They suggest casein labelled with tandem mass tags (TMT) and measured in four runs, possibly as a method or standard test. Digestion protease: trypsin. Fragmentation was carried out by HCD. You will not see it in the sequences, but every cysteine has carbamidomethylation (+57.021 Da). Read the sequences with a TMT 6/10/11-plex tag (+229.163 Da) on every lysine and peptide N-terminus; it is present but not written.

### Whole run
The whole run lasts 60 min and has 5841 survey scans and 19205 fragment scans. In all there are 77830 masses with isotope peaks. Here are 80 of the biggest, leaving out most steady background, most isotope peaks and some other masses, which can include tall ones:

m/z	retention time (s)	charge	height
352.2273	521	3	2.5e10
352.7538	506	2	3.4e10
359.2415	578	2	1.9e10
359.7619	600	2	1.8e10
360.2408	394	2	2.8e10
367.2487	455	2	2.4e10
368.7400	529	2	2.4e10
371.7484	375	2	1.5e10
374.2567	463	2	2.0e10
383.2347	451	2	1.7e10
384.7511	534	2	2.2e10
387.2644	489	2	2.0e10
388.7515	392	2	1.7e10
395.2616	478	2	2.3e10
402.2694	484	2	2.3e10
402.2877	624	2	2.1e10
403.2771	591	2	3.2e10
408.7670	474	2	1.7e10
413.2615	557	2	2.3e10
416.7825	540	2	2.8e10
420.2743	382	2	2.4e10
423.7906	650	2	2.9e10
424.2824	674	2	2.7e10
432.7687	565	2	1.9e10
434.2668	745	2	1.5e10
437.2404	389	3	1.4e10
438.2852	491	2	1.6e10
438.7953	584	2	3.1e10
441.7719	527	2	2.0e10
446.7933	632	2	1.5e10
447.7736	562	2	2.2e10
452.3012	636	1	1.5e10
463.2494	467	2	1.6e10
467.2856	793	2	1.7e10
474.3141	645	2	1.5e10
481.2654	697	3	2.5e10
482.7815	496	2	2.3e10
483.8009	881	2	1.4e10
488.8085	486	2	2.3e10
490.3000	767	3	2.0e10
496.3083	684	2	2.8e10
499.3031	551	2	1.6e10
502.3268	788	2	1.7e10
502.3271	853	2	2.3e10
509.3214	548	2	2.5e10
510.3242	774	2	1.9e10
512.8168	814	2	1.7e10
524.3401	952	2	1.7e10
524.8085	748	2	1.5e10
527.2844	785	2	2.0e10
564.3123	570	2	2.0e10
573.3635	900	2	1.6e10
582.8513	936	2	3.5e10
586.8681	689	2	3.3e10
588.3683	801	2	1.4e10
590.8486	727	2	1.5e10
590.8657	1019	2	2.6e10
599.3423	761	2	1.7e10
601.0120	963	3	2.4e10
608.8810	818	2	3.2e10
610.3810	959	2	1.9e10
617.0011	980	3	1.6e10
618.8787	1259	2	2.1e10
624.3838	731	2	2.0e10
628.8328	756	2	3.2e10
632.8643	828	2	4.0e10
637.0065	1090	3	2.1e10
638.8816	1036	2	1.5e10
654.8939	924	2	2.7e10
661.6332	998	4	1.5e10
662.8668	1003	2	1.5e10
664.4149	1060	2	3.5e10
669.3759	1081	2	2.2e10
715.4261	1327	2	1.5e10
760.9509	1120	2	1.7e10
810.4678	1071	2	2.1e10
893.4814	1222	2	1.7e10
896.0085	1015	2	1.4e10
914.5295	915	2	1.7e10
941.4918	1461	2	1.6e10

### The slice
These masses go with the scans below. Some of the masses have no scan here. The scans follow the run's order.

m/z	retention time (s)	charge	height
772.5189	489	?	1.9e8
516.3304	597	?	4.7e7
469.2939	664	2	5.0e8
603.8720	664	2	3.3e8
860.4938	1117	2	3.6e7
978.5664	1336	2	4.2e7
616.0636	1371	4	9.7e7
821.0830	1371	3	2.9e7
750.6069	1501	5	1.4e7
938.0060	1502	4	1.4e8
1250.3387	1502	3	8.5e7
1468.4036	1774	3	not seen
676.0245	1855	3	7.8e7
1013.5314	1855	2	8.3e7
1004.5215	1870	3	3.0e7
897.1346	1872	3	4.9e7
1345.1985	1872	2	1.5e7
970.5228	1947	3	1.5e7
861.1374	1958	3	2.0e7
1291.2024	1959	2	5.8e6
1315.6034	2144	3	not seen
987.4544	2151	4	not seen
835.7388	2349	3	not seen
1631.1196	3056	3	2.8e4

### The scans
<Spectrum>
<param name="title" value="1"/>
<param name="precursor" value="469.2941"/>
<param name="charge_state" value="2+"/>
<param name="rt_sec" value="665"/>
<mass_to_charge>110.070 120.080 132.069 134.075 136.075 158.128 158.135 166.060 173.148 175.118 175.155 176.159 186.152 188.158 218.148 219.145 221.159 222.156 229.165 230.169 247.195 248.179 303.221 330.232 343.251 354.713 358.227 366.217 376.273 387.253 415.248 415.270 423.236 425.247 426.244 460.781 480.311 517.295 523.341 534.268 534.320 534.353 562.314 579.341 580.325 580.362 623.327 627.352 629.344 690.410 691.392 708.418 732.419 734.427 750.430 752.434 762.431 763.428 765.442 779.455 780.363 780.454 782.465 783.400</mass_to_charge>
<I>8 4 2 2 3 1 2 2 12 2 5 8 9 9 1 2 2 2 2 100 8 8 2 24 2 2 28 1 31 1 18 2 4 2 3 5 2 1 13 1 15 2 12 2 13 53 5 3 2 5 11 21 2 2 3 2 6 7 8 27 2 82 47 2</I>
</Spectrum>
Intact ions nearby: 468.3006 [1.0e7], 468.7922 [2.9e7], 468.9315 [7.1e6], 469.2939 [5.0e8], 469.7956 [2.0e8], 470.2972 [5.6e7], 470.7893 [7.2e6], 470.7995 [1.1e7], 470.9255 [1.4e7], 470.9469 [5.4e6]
Suggested sequence: no confident match

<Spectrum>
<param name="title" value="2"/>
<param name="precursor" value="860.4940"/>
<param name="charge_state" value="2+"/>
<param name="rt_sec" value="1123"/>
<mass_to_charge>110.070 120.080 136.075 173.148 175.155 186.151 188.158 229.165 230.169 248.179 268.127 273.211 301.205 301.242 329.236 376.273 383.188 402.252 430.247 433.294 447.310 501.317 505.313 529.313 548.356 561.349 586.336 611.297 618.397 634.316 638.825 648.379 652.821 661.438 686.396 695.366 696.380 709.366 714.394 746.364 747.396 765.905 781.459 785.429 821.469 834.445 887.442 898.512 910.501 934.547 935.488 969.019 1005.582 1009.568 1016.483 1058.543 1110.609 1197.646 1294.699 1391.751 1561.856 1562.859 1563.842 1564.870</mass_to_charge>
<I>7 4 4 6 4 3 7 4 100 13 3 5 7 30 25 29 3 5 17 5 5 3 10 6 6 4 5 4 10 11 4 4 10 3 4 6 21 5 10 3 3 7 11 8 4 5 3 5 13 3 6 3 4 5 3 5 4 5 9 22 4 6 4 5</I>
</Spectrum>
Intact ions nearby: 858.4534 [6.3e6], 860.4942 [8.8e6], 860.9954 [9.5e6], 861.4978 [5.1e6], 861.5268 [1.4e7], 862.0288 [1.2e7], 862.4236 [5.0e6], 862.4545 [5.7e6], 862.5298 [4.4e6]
Suggested sequence: VPPSTVEYLEK
Reliability: near certain
Interpreted peaks:
230.169	intact tag
301.242	a1
376.273	y1
329.236	b1
1391.751	y10
696.380	y10^2
910.501	y5
781.459	y4
618.397	y3
505.313	y2
1294.699	y9
1197.646	y8
1009.568	y6
136.075	imm(Y)
611.297	int. PPSTVE
1110.609	y7
383.188	int. PPST
Probable second peptide in the scan: AEVGQALCLTAK (2+), giving b2 430.247, y2 447.310, b3 529.313, y3 548.356, b4 586.336, y4 661.438, b5 714.394, b6 785.429, y5 821.469, b7 898.512, y6 934.547, y7 1005.582, b8 1058.543

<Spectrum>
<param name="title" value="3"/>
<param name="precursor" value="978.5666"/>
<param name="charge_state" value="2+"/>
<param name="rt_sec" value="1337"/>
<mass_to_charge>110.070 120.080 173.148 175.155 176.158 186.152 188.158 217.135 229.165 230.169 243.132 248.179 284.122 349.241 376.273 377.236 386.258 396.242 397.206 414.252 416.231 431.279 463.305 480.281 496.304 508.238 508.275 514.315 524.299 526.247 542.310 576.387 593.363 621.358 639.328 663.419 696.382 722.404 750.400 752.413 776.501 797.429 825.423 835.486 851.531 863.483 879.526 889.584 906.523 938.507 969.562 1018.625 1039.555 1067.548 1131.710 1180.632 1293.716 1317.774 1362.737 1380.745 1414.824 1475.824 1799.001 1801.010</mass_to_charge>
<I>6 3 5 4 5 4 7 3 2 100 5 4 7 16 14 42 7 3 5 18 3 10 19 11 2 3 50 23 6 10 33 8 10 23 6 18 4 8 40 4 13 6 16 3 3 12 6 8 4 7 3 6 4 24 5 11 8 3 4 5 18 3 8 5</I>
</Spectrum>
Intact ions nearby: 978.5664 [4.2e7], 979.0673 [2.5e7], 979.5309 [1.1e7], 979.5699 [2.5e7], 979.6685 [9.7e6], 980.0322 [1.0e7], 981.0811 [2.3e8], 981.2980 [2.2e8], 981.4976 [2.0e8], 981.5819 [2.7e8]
Suggested sequence: PSQPGELEILSISK
Reliability: near certain
Interpreted peaks:
230.169	intact tag
542.310	b3
1067.548	b8
514.315	a3
463.305	y2
663.419	y4
414.252	b2
1414.824	y11
825.423	b6
376.273	y1
776.501	y5
1180.632	b9
526.247	int. PGELE
889.584	y6
1293.716	b10
576.387	y3
386.258	a2
938.507	b7
284.122	int. PGE
524.299	b3-H2O
797.429	a6
639.328	int. PGELEI
1018.625	y7
1380.745	b11
243.132	int. EL
1131.710	y8
397.206	int. PGEL
1039.555	a8
696.382	b5
1362.737	b11-H2O
969.562	prec-H2O^2
1317.774	y10
396.242	b2-H2O
1475.824	b12-H2O

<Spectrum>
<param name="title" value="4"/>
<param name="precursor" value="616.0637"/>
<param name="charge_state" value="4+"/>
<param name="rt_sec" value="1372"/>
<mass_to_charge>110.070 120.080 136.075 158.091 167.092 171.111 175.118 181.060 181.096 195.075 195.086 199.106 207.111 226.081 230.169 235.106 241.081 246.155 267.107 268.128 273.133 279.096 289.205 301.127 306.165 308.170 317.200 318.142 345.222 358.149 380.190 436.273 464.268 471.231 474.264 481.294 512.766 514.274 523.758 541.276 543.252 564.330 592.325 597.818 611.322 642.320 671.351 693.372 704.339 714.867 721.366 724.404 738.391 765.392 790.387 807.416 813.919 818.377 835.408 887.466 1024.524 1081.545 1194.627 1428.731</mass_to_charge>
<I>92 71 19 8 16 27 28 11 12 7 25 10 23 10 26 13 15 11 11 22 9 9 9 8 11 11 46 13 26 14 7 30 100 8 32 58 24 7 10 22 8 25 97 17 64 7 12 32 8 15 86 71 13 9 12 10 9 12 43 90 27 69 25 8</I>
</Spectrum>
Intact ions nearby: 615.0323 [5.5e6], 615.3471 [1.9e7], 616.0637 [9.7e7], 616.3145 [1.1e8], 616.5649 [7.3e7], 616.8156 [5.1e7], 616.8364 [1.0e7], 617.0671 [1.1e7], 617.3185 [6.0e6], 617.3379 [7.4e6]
Suggested sequence: SFQENPTSFLGHYLHEVAR
Reliability: near certain
Interpreted peaks:
464.268	b2
592.325	b3
110.070	imm(H)
887.466	y7
721.366	b4
724.404	y6
120.080	imm(F)
1081.545	y9
611.322	y5
317.200	b1
835.408	b5
693.372	a4
474.264	y4
436.273	a2
175.118	y1
1024.524	y8
171.111	int. LG
230.169	intact tag
345.222	y3
564.330	a3
195.086	int. GH
1194.627	y10
512.766	y8^2
207.111	int. SF-CO
541.276	y9^2
136.075	imm(Y)
597.818	y10^2
167.092	int. GH-CO
714.867	y12^2
358.149	int. GHY
235.106	int. SF
671.351	y11^2
818.377	b5-NH3
181.096	int. PT-H2O
308.170	int. LGH
306.165	y5^2
246.155	y2
267.107	int. HE
807.416	a5
199.106	int. PT
273.133	int. HY-CO
289.205	a1
813.919	y14^2
765.392	y13^2
543.252	int. YLHE
1428.731	y12
704.339	b4-NH3
471.231	int. LGHY
301.127	int. HY
158.091	y1-NH3
380.190	int. LHE

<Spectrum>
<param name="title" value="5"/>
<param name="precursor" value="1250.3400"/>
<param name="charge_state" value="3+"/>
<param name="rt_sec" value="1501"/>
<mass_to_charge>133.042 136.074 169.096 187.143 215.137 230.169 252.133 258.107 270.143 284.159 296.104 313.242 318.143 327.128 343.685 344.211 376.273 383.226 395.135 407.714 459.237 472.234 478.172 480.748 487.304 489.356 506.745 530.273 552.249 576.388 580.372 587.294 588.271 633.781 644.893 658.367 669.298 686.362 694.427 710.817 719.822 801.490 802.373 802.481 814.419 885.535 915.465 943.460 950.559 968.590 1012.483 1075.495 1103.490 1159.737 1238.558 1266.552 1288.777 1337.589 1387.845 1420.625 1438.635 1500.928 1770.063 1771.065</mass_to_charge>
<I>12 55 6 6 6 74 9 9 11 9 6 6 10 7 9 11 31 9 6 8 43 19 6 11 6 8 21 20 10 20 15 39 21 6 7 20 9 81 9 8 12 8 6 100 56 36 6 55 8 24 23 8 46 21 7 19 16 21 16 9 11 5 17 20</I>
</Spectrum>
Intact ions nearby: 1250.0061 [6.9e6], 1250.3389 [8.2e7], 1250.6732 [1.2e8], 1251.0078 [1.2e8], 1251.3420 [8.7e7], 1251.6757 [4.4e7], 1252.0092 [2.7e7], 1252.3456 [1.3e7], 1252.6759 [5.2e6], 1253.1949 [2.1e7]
Suggested sequence: NDAGVQECYATLSVLEPATIVEKPESIK
Reliability: near certain
Interpreted peaks:
802.481	y5
686.362	b5
230.169	intact tag
814.419	b6
136.074	imm(Y)
943.460	b7
1103.490	b8
459.237	b2
587.294	b4
885.535	y12^2
376.273	y1
1159.737	y6
1337.589	b10
658.367	a5
576.388	y3
1771.065	y12 M+1
530.273	b3
1266.552	b9
1770.063	y12
1288.777	y7
1387.845	y8
580.372	y6^2
133.042	imm(C(cam))
270.143	int. PAT
1438.635	b11
344.211	b1
252.133	int. PAT-H2O
694.427	y8^2
258.107	int. QE
1420.625	b11-H2O
383.226	int. PATI
1075.495	a8
801.490	y10^2
489.356	y2
1238.558	a9
644.893	y7^2
215.137	int. TL
169.096	int. PA
395.135	int. CYA
915.465	a7
187.143	int. TL-CO
487.304	int. EK
1500.928	y9

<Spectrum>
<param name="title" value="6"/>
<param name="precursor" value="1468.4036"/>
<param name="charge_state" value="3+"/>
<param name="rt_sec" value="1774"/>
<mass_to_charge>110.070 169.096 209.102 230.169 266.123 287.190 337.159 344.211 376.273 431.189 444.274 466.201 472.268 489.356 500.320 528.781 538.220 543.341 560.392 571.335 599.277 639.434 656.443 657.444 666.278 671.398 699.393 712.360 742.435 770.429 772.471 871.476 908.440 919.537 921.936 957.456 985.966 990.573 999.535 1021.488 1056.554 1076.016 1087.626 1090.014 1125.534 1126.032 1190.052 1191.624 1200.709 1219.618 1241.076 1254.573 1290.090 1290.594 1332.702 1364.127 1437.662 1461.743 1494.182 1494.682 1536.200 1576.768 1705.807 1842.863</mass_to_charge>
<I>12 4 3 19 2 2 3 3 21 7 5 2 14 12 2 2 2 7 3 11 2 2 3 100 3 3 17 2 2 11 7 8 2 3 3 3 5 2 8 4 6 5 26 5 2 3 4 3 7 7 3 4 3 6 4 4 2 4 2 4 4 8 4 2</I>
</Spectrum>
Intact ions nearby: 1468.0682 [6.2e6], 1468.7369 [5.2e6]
Suggested sequence: GGQVQATQGYLEDEHAGAHAEEAFFNTILPAFDPALK via the M+2 peak
Reliability: near certain
Interpreted peaks:
657.444	y4
1087.626	y8
376.273	y1
230.169	intact tag
699.393	b5
472.268	b3
489.356	y2
110.070	imm(H)
770.429	b6
571.335	b4
999.535	b8
871.476	b7
1576.768	b13
431.189	int. PAFD
543.341	a4
1200.709	y9
1219.618	b10
772.471	y5
1290.594	b23^2 M+1
1056.554	b9
444.274	a3
985.966	b17^2
1090.014	b19^2
1705.807	b14
1021.488	b18^2
1254.573	b22^2
1536.200	b27-NH3^2
1494.682	b26^2 M+1
1190.052	b21^2
169.096	int. PA
1332.702	b11
1461.743	b12
560.392	y3
919.537	y6
671.398	a5
209.102	int. HA
1191.624	a10
337.159	int. HAGA
921.936	b15^2
1290.090	b23^2
1126.032	b20^2 M+1
344.211	b2
957.456	b16^2
742.435	a6
287.190	b1
1842.863	b15
266.123	int. HAG
990.573	y7
639.434	y4-H2O
1494.182	b26^2
1125.534	b20^2
599.277	int. PAFDPA

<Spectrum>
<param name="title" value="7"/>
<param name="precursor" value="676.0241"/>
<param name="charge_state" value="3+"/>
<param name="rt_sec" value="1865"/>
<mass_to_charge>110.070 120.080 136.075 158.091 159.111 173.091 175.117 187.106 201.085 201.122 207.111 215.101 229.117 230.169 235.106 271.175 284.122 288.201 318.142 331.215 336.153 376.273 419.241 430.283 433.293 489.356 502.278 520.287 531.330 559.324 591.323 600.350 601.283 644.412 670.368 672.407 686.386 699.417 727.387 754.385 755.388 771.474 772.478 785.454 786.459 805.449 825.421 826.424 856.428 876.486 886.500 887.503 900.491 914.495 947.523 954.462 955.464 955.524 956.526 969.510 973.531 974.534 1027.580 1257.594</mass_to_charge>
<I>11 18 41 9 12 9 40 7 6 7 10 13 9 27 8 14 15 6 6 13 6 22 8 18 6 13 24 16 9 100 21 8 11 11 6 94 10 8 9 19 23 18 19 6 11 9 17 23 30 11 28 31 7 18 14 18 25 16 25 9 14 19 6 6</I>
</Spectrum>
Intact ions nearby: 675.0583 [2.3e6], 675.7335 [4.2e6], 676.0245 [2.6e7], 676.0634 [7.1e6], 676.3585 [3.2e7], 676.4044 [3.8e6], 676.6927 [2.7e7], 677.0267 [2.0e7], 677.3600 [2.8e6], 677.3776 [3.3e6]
Suggested sequence: TVEIVDSVEAYATMLR
Reliability: near certain
Interpreted peaks:
559.324	b3
672.407	b4
136.075	imm(Y)
175.117	y1
887.503	b6 M+1
886.500	b6
230.169	intact tag
502.278	y4-H2O
591.323	y5
754.385	y6
954.462	y8
771.474	b5
430.283	b2
825.421	y7
520.287	y4
955.524	b7-H2O
271.175	y2-NH3
973.531	b7
331.215	b1
215.101	int. VD
159.111	int. SV-CO
644.412	a4
207.111	int. AY-CO
531.330	a3
229.117	int. VE
173.091	int. AT
158.091	y1-NH3
235.106	int. AY
419.241	y3
187.106	int. SV
201.122	int. VE-CO
288.201	y2
318.142	int. YAT-H2O
336.153	int. YAT
201.085	int. EA

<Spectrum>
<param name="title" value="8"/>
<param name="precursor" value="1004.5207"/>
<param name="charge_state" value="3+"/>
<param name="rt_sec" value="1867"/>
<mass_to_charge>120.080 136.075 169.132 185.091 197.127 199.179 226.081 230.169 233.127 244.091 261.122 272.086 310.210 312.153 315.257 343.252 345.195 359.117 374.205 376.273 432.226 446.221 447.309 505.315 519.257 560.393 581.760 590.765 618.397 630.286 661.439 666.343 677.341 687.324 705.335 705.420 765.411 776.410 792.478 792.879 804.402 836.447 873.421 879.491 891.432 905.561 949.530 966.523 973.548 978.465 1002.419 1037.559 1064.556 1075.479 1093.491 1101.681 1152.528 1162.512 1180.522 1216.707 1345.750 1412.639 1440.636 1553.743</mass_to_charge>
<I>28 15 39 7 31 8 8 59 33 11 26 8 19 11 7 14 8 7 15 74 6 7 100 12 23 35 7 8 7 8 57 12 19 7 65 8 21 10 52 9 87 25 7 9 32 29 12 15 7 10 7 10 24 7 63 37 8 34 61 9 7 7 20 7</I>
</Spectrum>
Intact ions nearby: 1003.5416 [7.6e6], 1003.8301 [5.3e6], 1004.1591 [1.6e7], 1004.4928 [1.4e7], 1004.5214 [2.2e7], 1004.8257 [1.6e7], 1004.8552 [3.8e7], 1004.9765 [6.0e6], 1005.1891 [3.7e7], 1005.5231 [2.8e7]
Suggested sequence: DSSWVSSDSPYLLEDPVLMTIAK
Reliability: near certain
Interpreted peaks:
447.309	y2
804.402	b5
376.273	y1
705.335	b4
1093.491	b8
1180.522	b9
230.169	intact tag
661.439	y4
792.478	y5
169.132	int. PV-CO
1101.681	y8
560.393	y3
1162.512	b9-H2O
233.127	int. PY-CO
891.432	b6
197.127	int. PV
905.561	y6
261.122	int. PY
519.257	b3
1440.636	b11
310.210	int. PVL
677.341	a4
136.075	imm(Y)
374.205	int. PYL
312.153	int. DPV
776.410	a5
978.465	b7
1216.707	y9
1152.528	a9
345.195	b1
873.421	b6-H2O
185.091	int. SP
1345.750	y10
1412.639	a11
687.324	b4-H2O
1075.479	b8-H2O
432.226	b2

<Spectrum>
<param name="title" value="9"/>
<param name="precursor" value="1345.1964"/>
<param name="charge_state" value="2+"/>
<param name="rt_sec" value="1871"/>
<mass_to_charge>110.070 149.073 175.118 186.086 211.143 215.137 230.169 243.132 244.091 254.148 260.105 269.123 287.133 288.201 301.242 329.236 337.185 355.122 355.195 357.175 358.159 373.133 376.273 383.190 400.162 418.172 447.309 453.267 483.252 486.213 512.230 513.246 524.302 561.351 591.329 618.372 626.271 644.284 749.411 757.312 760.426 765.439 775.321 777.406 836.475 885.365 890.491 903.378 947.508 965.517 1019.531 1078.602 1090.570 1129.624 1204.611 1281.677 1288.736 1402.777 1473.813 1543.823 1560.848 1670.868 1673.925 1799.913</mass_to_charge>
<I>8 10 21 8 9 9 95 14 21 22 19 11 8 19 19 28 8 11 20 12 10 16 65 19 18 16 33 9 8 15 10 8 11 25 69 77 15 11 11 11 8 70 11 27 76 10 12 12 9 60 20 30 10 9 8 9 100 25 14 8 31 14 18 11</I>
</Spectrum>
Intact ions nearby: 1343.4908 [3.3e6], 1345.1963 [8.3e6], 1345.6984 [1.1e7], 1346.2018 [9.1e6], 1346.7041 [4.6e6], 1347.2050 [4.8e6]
Suggested sequence: VFDWIEANLNEQQIASNTLVR
Reliability: near certain
Interpreted peaks:
230.169	intact tag
591.329	b3
329.236	b1
777.406	b4
175.118	y1
1019.531	b6
301.242	a1
1670.868	y15
890.491	b5
749.411	a4
1799.913	y16
1090.570	b7
1129.624	y10
1204.611	b8
760.426	y7

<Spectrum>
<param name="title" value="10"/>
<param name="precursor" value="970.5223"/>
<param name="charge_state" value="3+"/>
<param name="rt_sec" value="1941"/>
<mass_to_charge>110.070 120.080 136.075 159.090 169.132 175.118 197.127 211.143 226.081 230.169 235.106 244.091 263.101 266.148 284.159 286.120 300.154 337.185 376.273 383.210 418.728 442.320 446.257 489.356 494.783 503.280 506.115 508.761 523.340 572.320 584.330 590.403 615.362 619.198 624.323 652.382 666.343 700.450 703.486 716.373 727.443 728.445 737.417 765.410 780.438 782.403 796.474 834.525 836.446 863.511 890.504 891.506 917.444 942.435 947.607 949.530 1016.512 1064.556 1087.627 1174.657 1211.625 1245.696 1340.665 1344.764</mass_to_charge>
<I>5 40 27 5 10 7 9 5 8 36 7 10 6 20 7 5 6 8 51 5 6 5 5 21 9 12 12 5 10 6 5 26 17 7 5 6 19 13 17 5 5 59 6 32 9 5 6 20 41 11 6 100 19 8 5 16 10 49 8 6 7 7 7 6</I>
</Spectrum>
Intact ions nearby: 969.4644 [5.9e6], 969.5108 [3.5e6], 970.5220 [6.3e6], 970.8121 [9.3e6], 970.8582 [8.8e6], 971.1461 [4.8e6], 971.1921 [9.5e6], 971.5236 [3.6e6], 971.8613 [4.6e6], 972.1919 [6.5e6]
Suggested sequence: ALSGGLYPVSAVLCDDDIMLTIK
Reliability: near certain
Interpreted peaks:
891.506	b7
728.445	b6
376.273	y1
230.169	intact tag
136.075	imm(Y)
590.403	y3
489.356	y2
834.525	y5
266.148	int. PVS-H2O
615.362	b5
703.486	y4
700.450	a6
506.115	int. CDDD
863.511	a7
1087.627	b9
284.159	int. PVS
1245.696	b11
1344.764	b12
1174.657	b10
947.607	y6

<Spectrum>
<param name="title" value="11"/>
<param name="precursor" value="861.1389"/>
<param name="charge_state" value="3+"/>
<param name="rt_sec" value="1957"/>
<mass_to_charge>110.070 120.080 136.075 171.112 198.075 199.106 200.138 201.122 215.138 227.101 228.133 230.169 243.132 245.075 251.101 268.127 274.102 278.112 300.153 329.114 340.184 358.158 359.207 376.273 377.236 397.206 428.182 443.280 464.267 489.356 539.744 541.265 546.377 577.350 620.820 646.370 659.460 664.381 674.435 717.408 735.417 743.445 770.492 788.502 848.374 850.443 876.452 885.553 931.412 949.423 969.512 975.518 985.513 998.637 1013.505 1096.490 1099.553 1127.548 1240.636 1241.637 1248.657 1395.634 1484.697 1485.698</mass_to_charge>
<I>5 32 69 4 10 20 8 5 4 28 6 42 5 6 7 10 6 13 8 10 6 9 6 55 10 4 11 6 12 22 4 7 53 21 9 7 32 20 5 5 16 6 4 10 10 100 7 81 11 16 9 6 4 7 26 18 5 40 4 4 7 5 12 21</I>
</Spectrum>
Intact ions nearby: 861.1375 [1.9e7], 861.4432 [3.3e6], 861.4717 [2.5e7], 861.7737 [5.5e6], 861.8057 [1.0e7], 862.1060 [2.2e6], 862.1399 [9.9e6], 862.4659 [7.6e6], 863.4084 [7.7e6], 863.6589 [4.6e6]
Suggested sequence: FSISADYNLEDVLPELGIK
Reliability: near certain
Interpreted peaks:
850.443	b6
885.553	y6
136.075	imm(Y)
376.273	y1
546.377	y3
230.169	intact tag
1127.548	b8
659.460	y4
120.080	imm(F)
227.101	int. PE
1013.505	b7
489.356	y2
577.350	b3
199.106	int. PE-CO
664.381	b4
735.417	b5
278.112	int. YN
464.267	b2
1484.697	b11
788.502	y5
377.236	b1
358.158	int. LED
300.153	int. ELG
200.138	int. NL-CO
998.637	y7
646.370	b4-H2O
245.075	int. ED
340.184	int. LPE
228.133	int. NL
443.280	y6^2
274.102	int. SAD
243.132	int. LE
201.122	int. SI
717.408	b5-H2O
1099.553	a8
1241.637	b9 M+1
397.206	int. PELG
770.492	y5-H2O
215.138	int. LE-CO
1240.636	b9
985.513	a7
171.112	int. LG

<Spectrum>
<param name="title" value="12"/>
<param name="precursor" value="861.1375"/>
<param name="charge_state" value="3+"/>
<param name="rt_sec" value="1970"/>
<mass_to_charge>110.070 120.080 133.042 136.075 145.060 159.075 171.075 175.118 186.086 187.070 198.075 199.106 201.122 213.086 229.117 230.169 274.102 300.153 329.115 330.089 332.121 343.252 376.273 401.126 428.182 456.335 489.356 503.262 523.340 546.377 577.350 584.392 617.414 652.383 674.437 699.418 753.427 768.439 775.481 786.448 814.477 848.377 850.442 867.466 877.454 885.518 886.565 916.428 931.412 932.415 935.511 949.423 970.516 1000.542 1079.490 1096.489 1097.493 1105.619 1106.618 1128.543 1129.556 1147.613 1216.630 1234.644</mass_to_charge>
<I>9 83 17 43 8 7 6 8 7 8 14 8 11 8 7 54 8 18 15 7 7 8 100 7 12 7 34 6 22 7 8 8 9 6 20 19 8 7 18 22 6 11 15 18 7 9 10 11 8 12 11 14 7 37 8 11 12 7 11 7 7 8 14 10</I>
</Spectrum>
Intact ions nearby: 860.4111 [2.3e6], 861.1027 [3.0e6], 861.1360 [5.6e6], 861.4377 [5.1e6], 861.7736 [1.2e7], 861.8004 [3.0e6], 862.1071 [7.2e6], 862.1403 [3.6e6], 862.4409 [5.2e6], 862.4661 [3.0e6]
The same precursor as scan 11 and at about the same time. Shared peaks include that scan's b3, b6, y1, y2 and y3.
Suggested sequence: FSISADYNLEDVLPELGIK
Reliability: very likely
Interpreted peaks:
376.273	y1
120.080	imm(F)
230.169	intact tag
136.075	imm(Y)
489.356	y2
300.153	int. ELG
850.442	b6
577.350	b3
274.102	int. SAD
546.377	y3

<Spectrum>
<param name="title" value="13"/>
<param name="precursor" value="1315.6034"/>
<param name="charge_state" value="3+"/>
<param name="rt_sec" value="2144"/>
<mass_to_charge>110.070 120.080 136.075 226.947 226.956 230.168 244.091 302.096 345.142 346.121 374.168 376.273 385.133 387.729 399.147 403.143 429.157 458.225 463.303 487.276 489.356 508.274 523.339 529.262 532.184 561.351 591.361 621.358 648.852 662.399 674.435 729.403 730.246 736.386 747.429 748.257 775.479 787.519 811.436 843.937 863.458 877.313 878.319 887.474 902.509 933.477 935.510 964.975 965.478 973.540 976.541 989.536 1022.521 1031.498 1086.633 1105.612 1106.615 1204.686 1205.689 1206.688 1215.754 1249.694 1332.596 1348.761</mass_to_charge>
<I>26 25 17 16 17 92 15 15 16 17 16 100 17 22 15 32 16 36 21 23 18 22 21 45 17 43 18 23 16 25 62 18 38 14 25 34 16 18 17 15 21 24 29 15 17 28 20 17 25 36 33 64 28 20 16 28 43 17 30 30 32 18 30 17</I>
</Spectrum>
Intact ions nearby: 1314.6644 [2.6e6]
Suggested sequence: FMLNGALTIGTMDGANVEM(+15.99)AEEAGEDNFFIFGMR via the M+1 peak
Reliability: long shot
Not ruled out: FMLNGALTIGTM(+15.99)DGANVEMAEEAGEDNFFIFGMR via the M+1 peak - long shot
These differ only in where the modification sits.
Interpreted peaks (top candidate):
230.168	intact tag
976.541	b7
1332.596	y11
120.080	imm(F)
621.358	b3
508.274	b2
863.458	b6
1031.498	y8

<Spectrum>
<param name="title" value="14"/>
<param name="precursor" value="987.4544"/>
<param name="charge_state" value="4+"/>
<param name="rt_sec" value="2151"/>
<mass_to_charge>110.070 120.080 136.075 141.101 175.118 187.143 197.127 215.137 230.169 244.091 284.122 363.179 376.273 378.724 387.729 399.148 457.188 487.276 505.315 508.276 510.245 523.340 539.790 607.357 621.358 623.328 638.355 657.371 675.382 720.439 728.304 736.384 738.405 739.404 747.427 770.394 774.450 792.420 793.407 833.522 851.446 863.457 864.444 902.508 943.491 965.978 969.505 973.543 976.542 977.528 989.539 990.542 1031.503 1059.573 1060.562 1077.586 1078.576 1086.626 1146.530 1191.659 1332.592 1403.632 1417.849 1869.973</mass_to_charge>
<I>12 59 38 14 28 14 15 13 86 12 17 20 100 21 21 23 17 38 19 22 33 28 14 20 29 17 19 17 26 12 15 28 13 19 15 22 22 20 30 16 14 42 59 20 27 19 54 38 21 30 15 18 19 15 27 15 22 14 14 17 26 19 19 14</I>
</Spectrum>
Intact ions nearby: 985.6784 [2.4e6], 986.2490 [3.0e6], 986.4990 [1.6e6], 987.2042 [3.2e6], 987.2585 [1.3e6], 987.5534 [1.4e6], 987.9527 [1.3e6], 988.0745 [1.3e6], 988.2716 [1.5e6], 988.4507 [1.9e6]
Suggested sequence: FMLN(+0.98)GALTIGTM(+15.99)DGANVEMAEEAGEDNFFIFGMR via the M+2 peak
Reliability: very likely
Interpreted peaks:
230.169	intact tag
120.080	imm(F)
864.444	b6
510.245	y4
793.407	b5
977.528	b7
621.358	b3
736.384	b4
175.118	y1
1060.562	b8-H2O
1332.592	y11
508.276	b2
770.394	y6
1078.576	b8
363.179	y3
1031.503	y8
1403.632	y12
623.328	y5
1191.659	b9
1146.530	y9
244.091	int. N(+0.98)GA

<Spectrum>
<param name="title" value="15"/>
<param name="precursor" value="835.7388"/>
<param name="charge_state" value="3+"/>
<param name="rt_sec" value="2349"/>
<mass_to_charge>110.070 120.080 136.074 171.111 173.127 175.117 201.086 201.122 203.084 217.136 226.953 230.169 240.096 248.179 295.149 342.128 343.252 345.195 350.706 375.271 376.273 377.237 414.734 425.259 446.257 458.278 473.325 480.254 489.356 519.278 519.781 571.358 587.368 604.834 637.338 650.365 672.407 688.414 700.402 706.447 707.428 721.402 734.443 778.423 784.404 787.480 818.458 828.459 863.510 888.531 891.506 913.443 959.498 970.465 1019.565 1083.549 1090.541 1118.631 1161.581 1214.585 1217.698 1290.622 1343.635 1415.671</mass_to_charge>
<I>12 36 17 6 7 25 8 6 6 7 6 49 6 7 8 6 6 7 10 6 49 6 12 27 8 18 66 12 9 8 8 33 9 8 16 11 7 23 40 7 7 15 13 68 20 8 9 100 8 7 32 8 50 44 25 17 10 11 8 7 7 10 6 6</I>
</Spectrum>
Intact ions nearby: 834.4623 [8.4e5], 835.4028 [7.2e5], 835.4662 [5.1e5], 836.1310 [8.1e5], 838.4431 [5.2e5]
Suggested sequence: DLLEQMMAEMIGEFPDLHR via the M+1 peak
Reliability: very likely
Interpreted peaks:
828.459	b5
959.498	b6
230.169	intact tag
970.465	y8
700.402	b4
120.080	imm(F)
571.358	b3
425.259	y3
175.117	y1
784.404	y6
458.278	b2
1083.549	y9
637.338	y5
110.070	imm(H)
1290.622	b9
1090.541	b7
913.443	y7
295.149	y2-NH3
1161.581	b8
201.086	int. AE
345.195	b1
1214.585	y10
672.407	a4
203.084	int. MA
171.111	int. IG
1343.635	y11
Probable second peptide in the scan: FTATAGIQVVGDDLTVTNPK (3+), giving y1 376.273, y2 473.325, y3 587.368, b4 650.365, y4 688.414, b5 721.402, b6 778.423, y5 787.480, y6 888.531, b7 891.506, b8 1019.565, b9 1118.631, b10 1217.698

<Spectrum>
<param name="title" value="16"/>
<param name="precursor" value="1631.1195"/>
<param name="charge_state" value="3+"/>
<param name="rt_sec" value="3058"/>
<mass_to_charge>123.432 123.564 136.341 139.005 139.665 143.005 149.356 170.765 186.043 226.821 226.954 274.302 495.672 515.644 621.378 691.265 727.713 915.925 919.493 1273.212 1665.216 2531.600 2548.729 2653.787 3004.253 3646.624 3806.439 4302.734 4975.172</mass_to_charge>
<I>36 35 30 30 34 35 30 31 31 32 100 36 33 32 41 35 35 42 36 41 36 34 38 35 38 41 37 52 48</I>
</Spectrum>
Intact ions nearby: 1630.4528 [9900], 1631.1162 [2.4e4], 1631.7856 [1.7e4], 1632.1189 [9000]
Suggested sequence: none found

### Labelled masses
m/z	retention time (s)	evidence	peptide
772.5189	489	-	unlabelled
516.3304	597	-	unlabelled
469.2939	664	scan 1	unlabelled
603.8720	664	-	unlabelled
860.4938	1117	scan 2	VPPSTVEYLEK
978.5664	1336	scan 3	PSQPGELEILSISK
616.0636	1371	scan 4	SFQENPTSFLGHYLHEVAR
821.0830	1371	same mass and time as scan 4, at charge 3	SFQENPTSFLGHYLHEVAR
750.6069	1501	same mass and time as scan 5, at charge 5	NDAGVQECYATLSVLEPATIVEKPESIK
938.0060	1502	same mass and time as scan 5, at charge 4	NDAGVQECYATLSVLEPATIVEKPESIK
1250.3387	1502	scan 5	NDAGVQECYATLSVLEPATIVEKPESIK
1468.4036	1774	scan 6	GGQVQATQGYLEDEHAGAHAEEAFFNTILPAFDPALK via the M+2 peak
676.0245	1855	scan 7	TVEIVDSVEAYATMLR
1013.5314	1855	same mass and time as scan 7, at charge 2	TVEIVDSVEAYATMLR
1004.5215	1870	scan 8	DSSWVSSDSPYLLEDPVLMTIAK
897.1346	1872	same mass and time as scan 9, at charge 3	VFDWIEANLNEQQIASNTLVR
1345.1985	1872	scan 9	VFDWIEANLNEQQIASNTLVR
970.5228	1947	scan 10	ALSGGLYPVSAVLCDDDIMLTIK
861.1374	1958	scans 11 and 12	FSISADYNLEDVLPELGIK
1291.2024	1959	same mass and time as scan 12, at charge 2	FSISADYNLEDVLPELGIK
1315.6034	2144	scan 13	FMLNGALTIGTMDGANVEM(+15.99)AEEAGEDNFFIFGMR via the M+1 peak (only a guess)
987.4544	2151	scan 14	FMLN(+0.98)GALTIGTM(+15.99)DGANVEMAEEAGEDNFFIFGMR via the M+2 peak
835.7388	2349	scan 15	DLLEQMMAEMIGEFPDLHR via the M+1 peak
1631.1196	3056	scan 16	unlabelled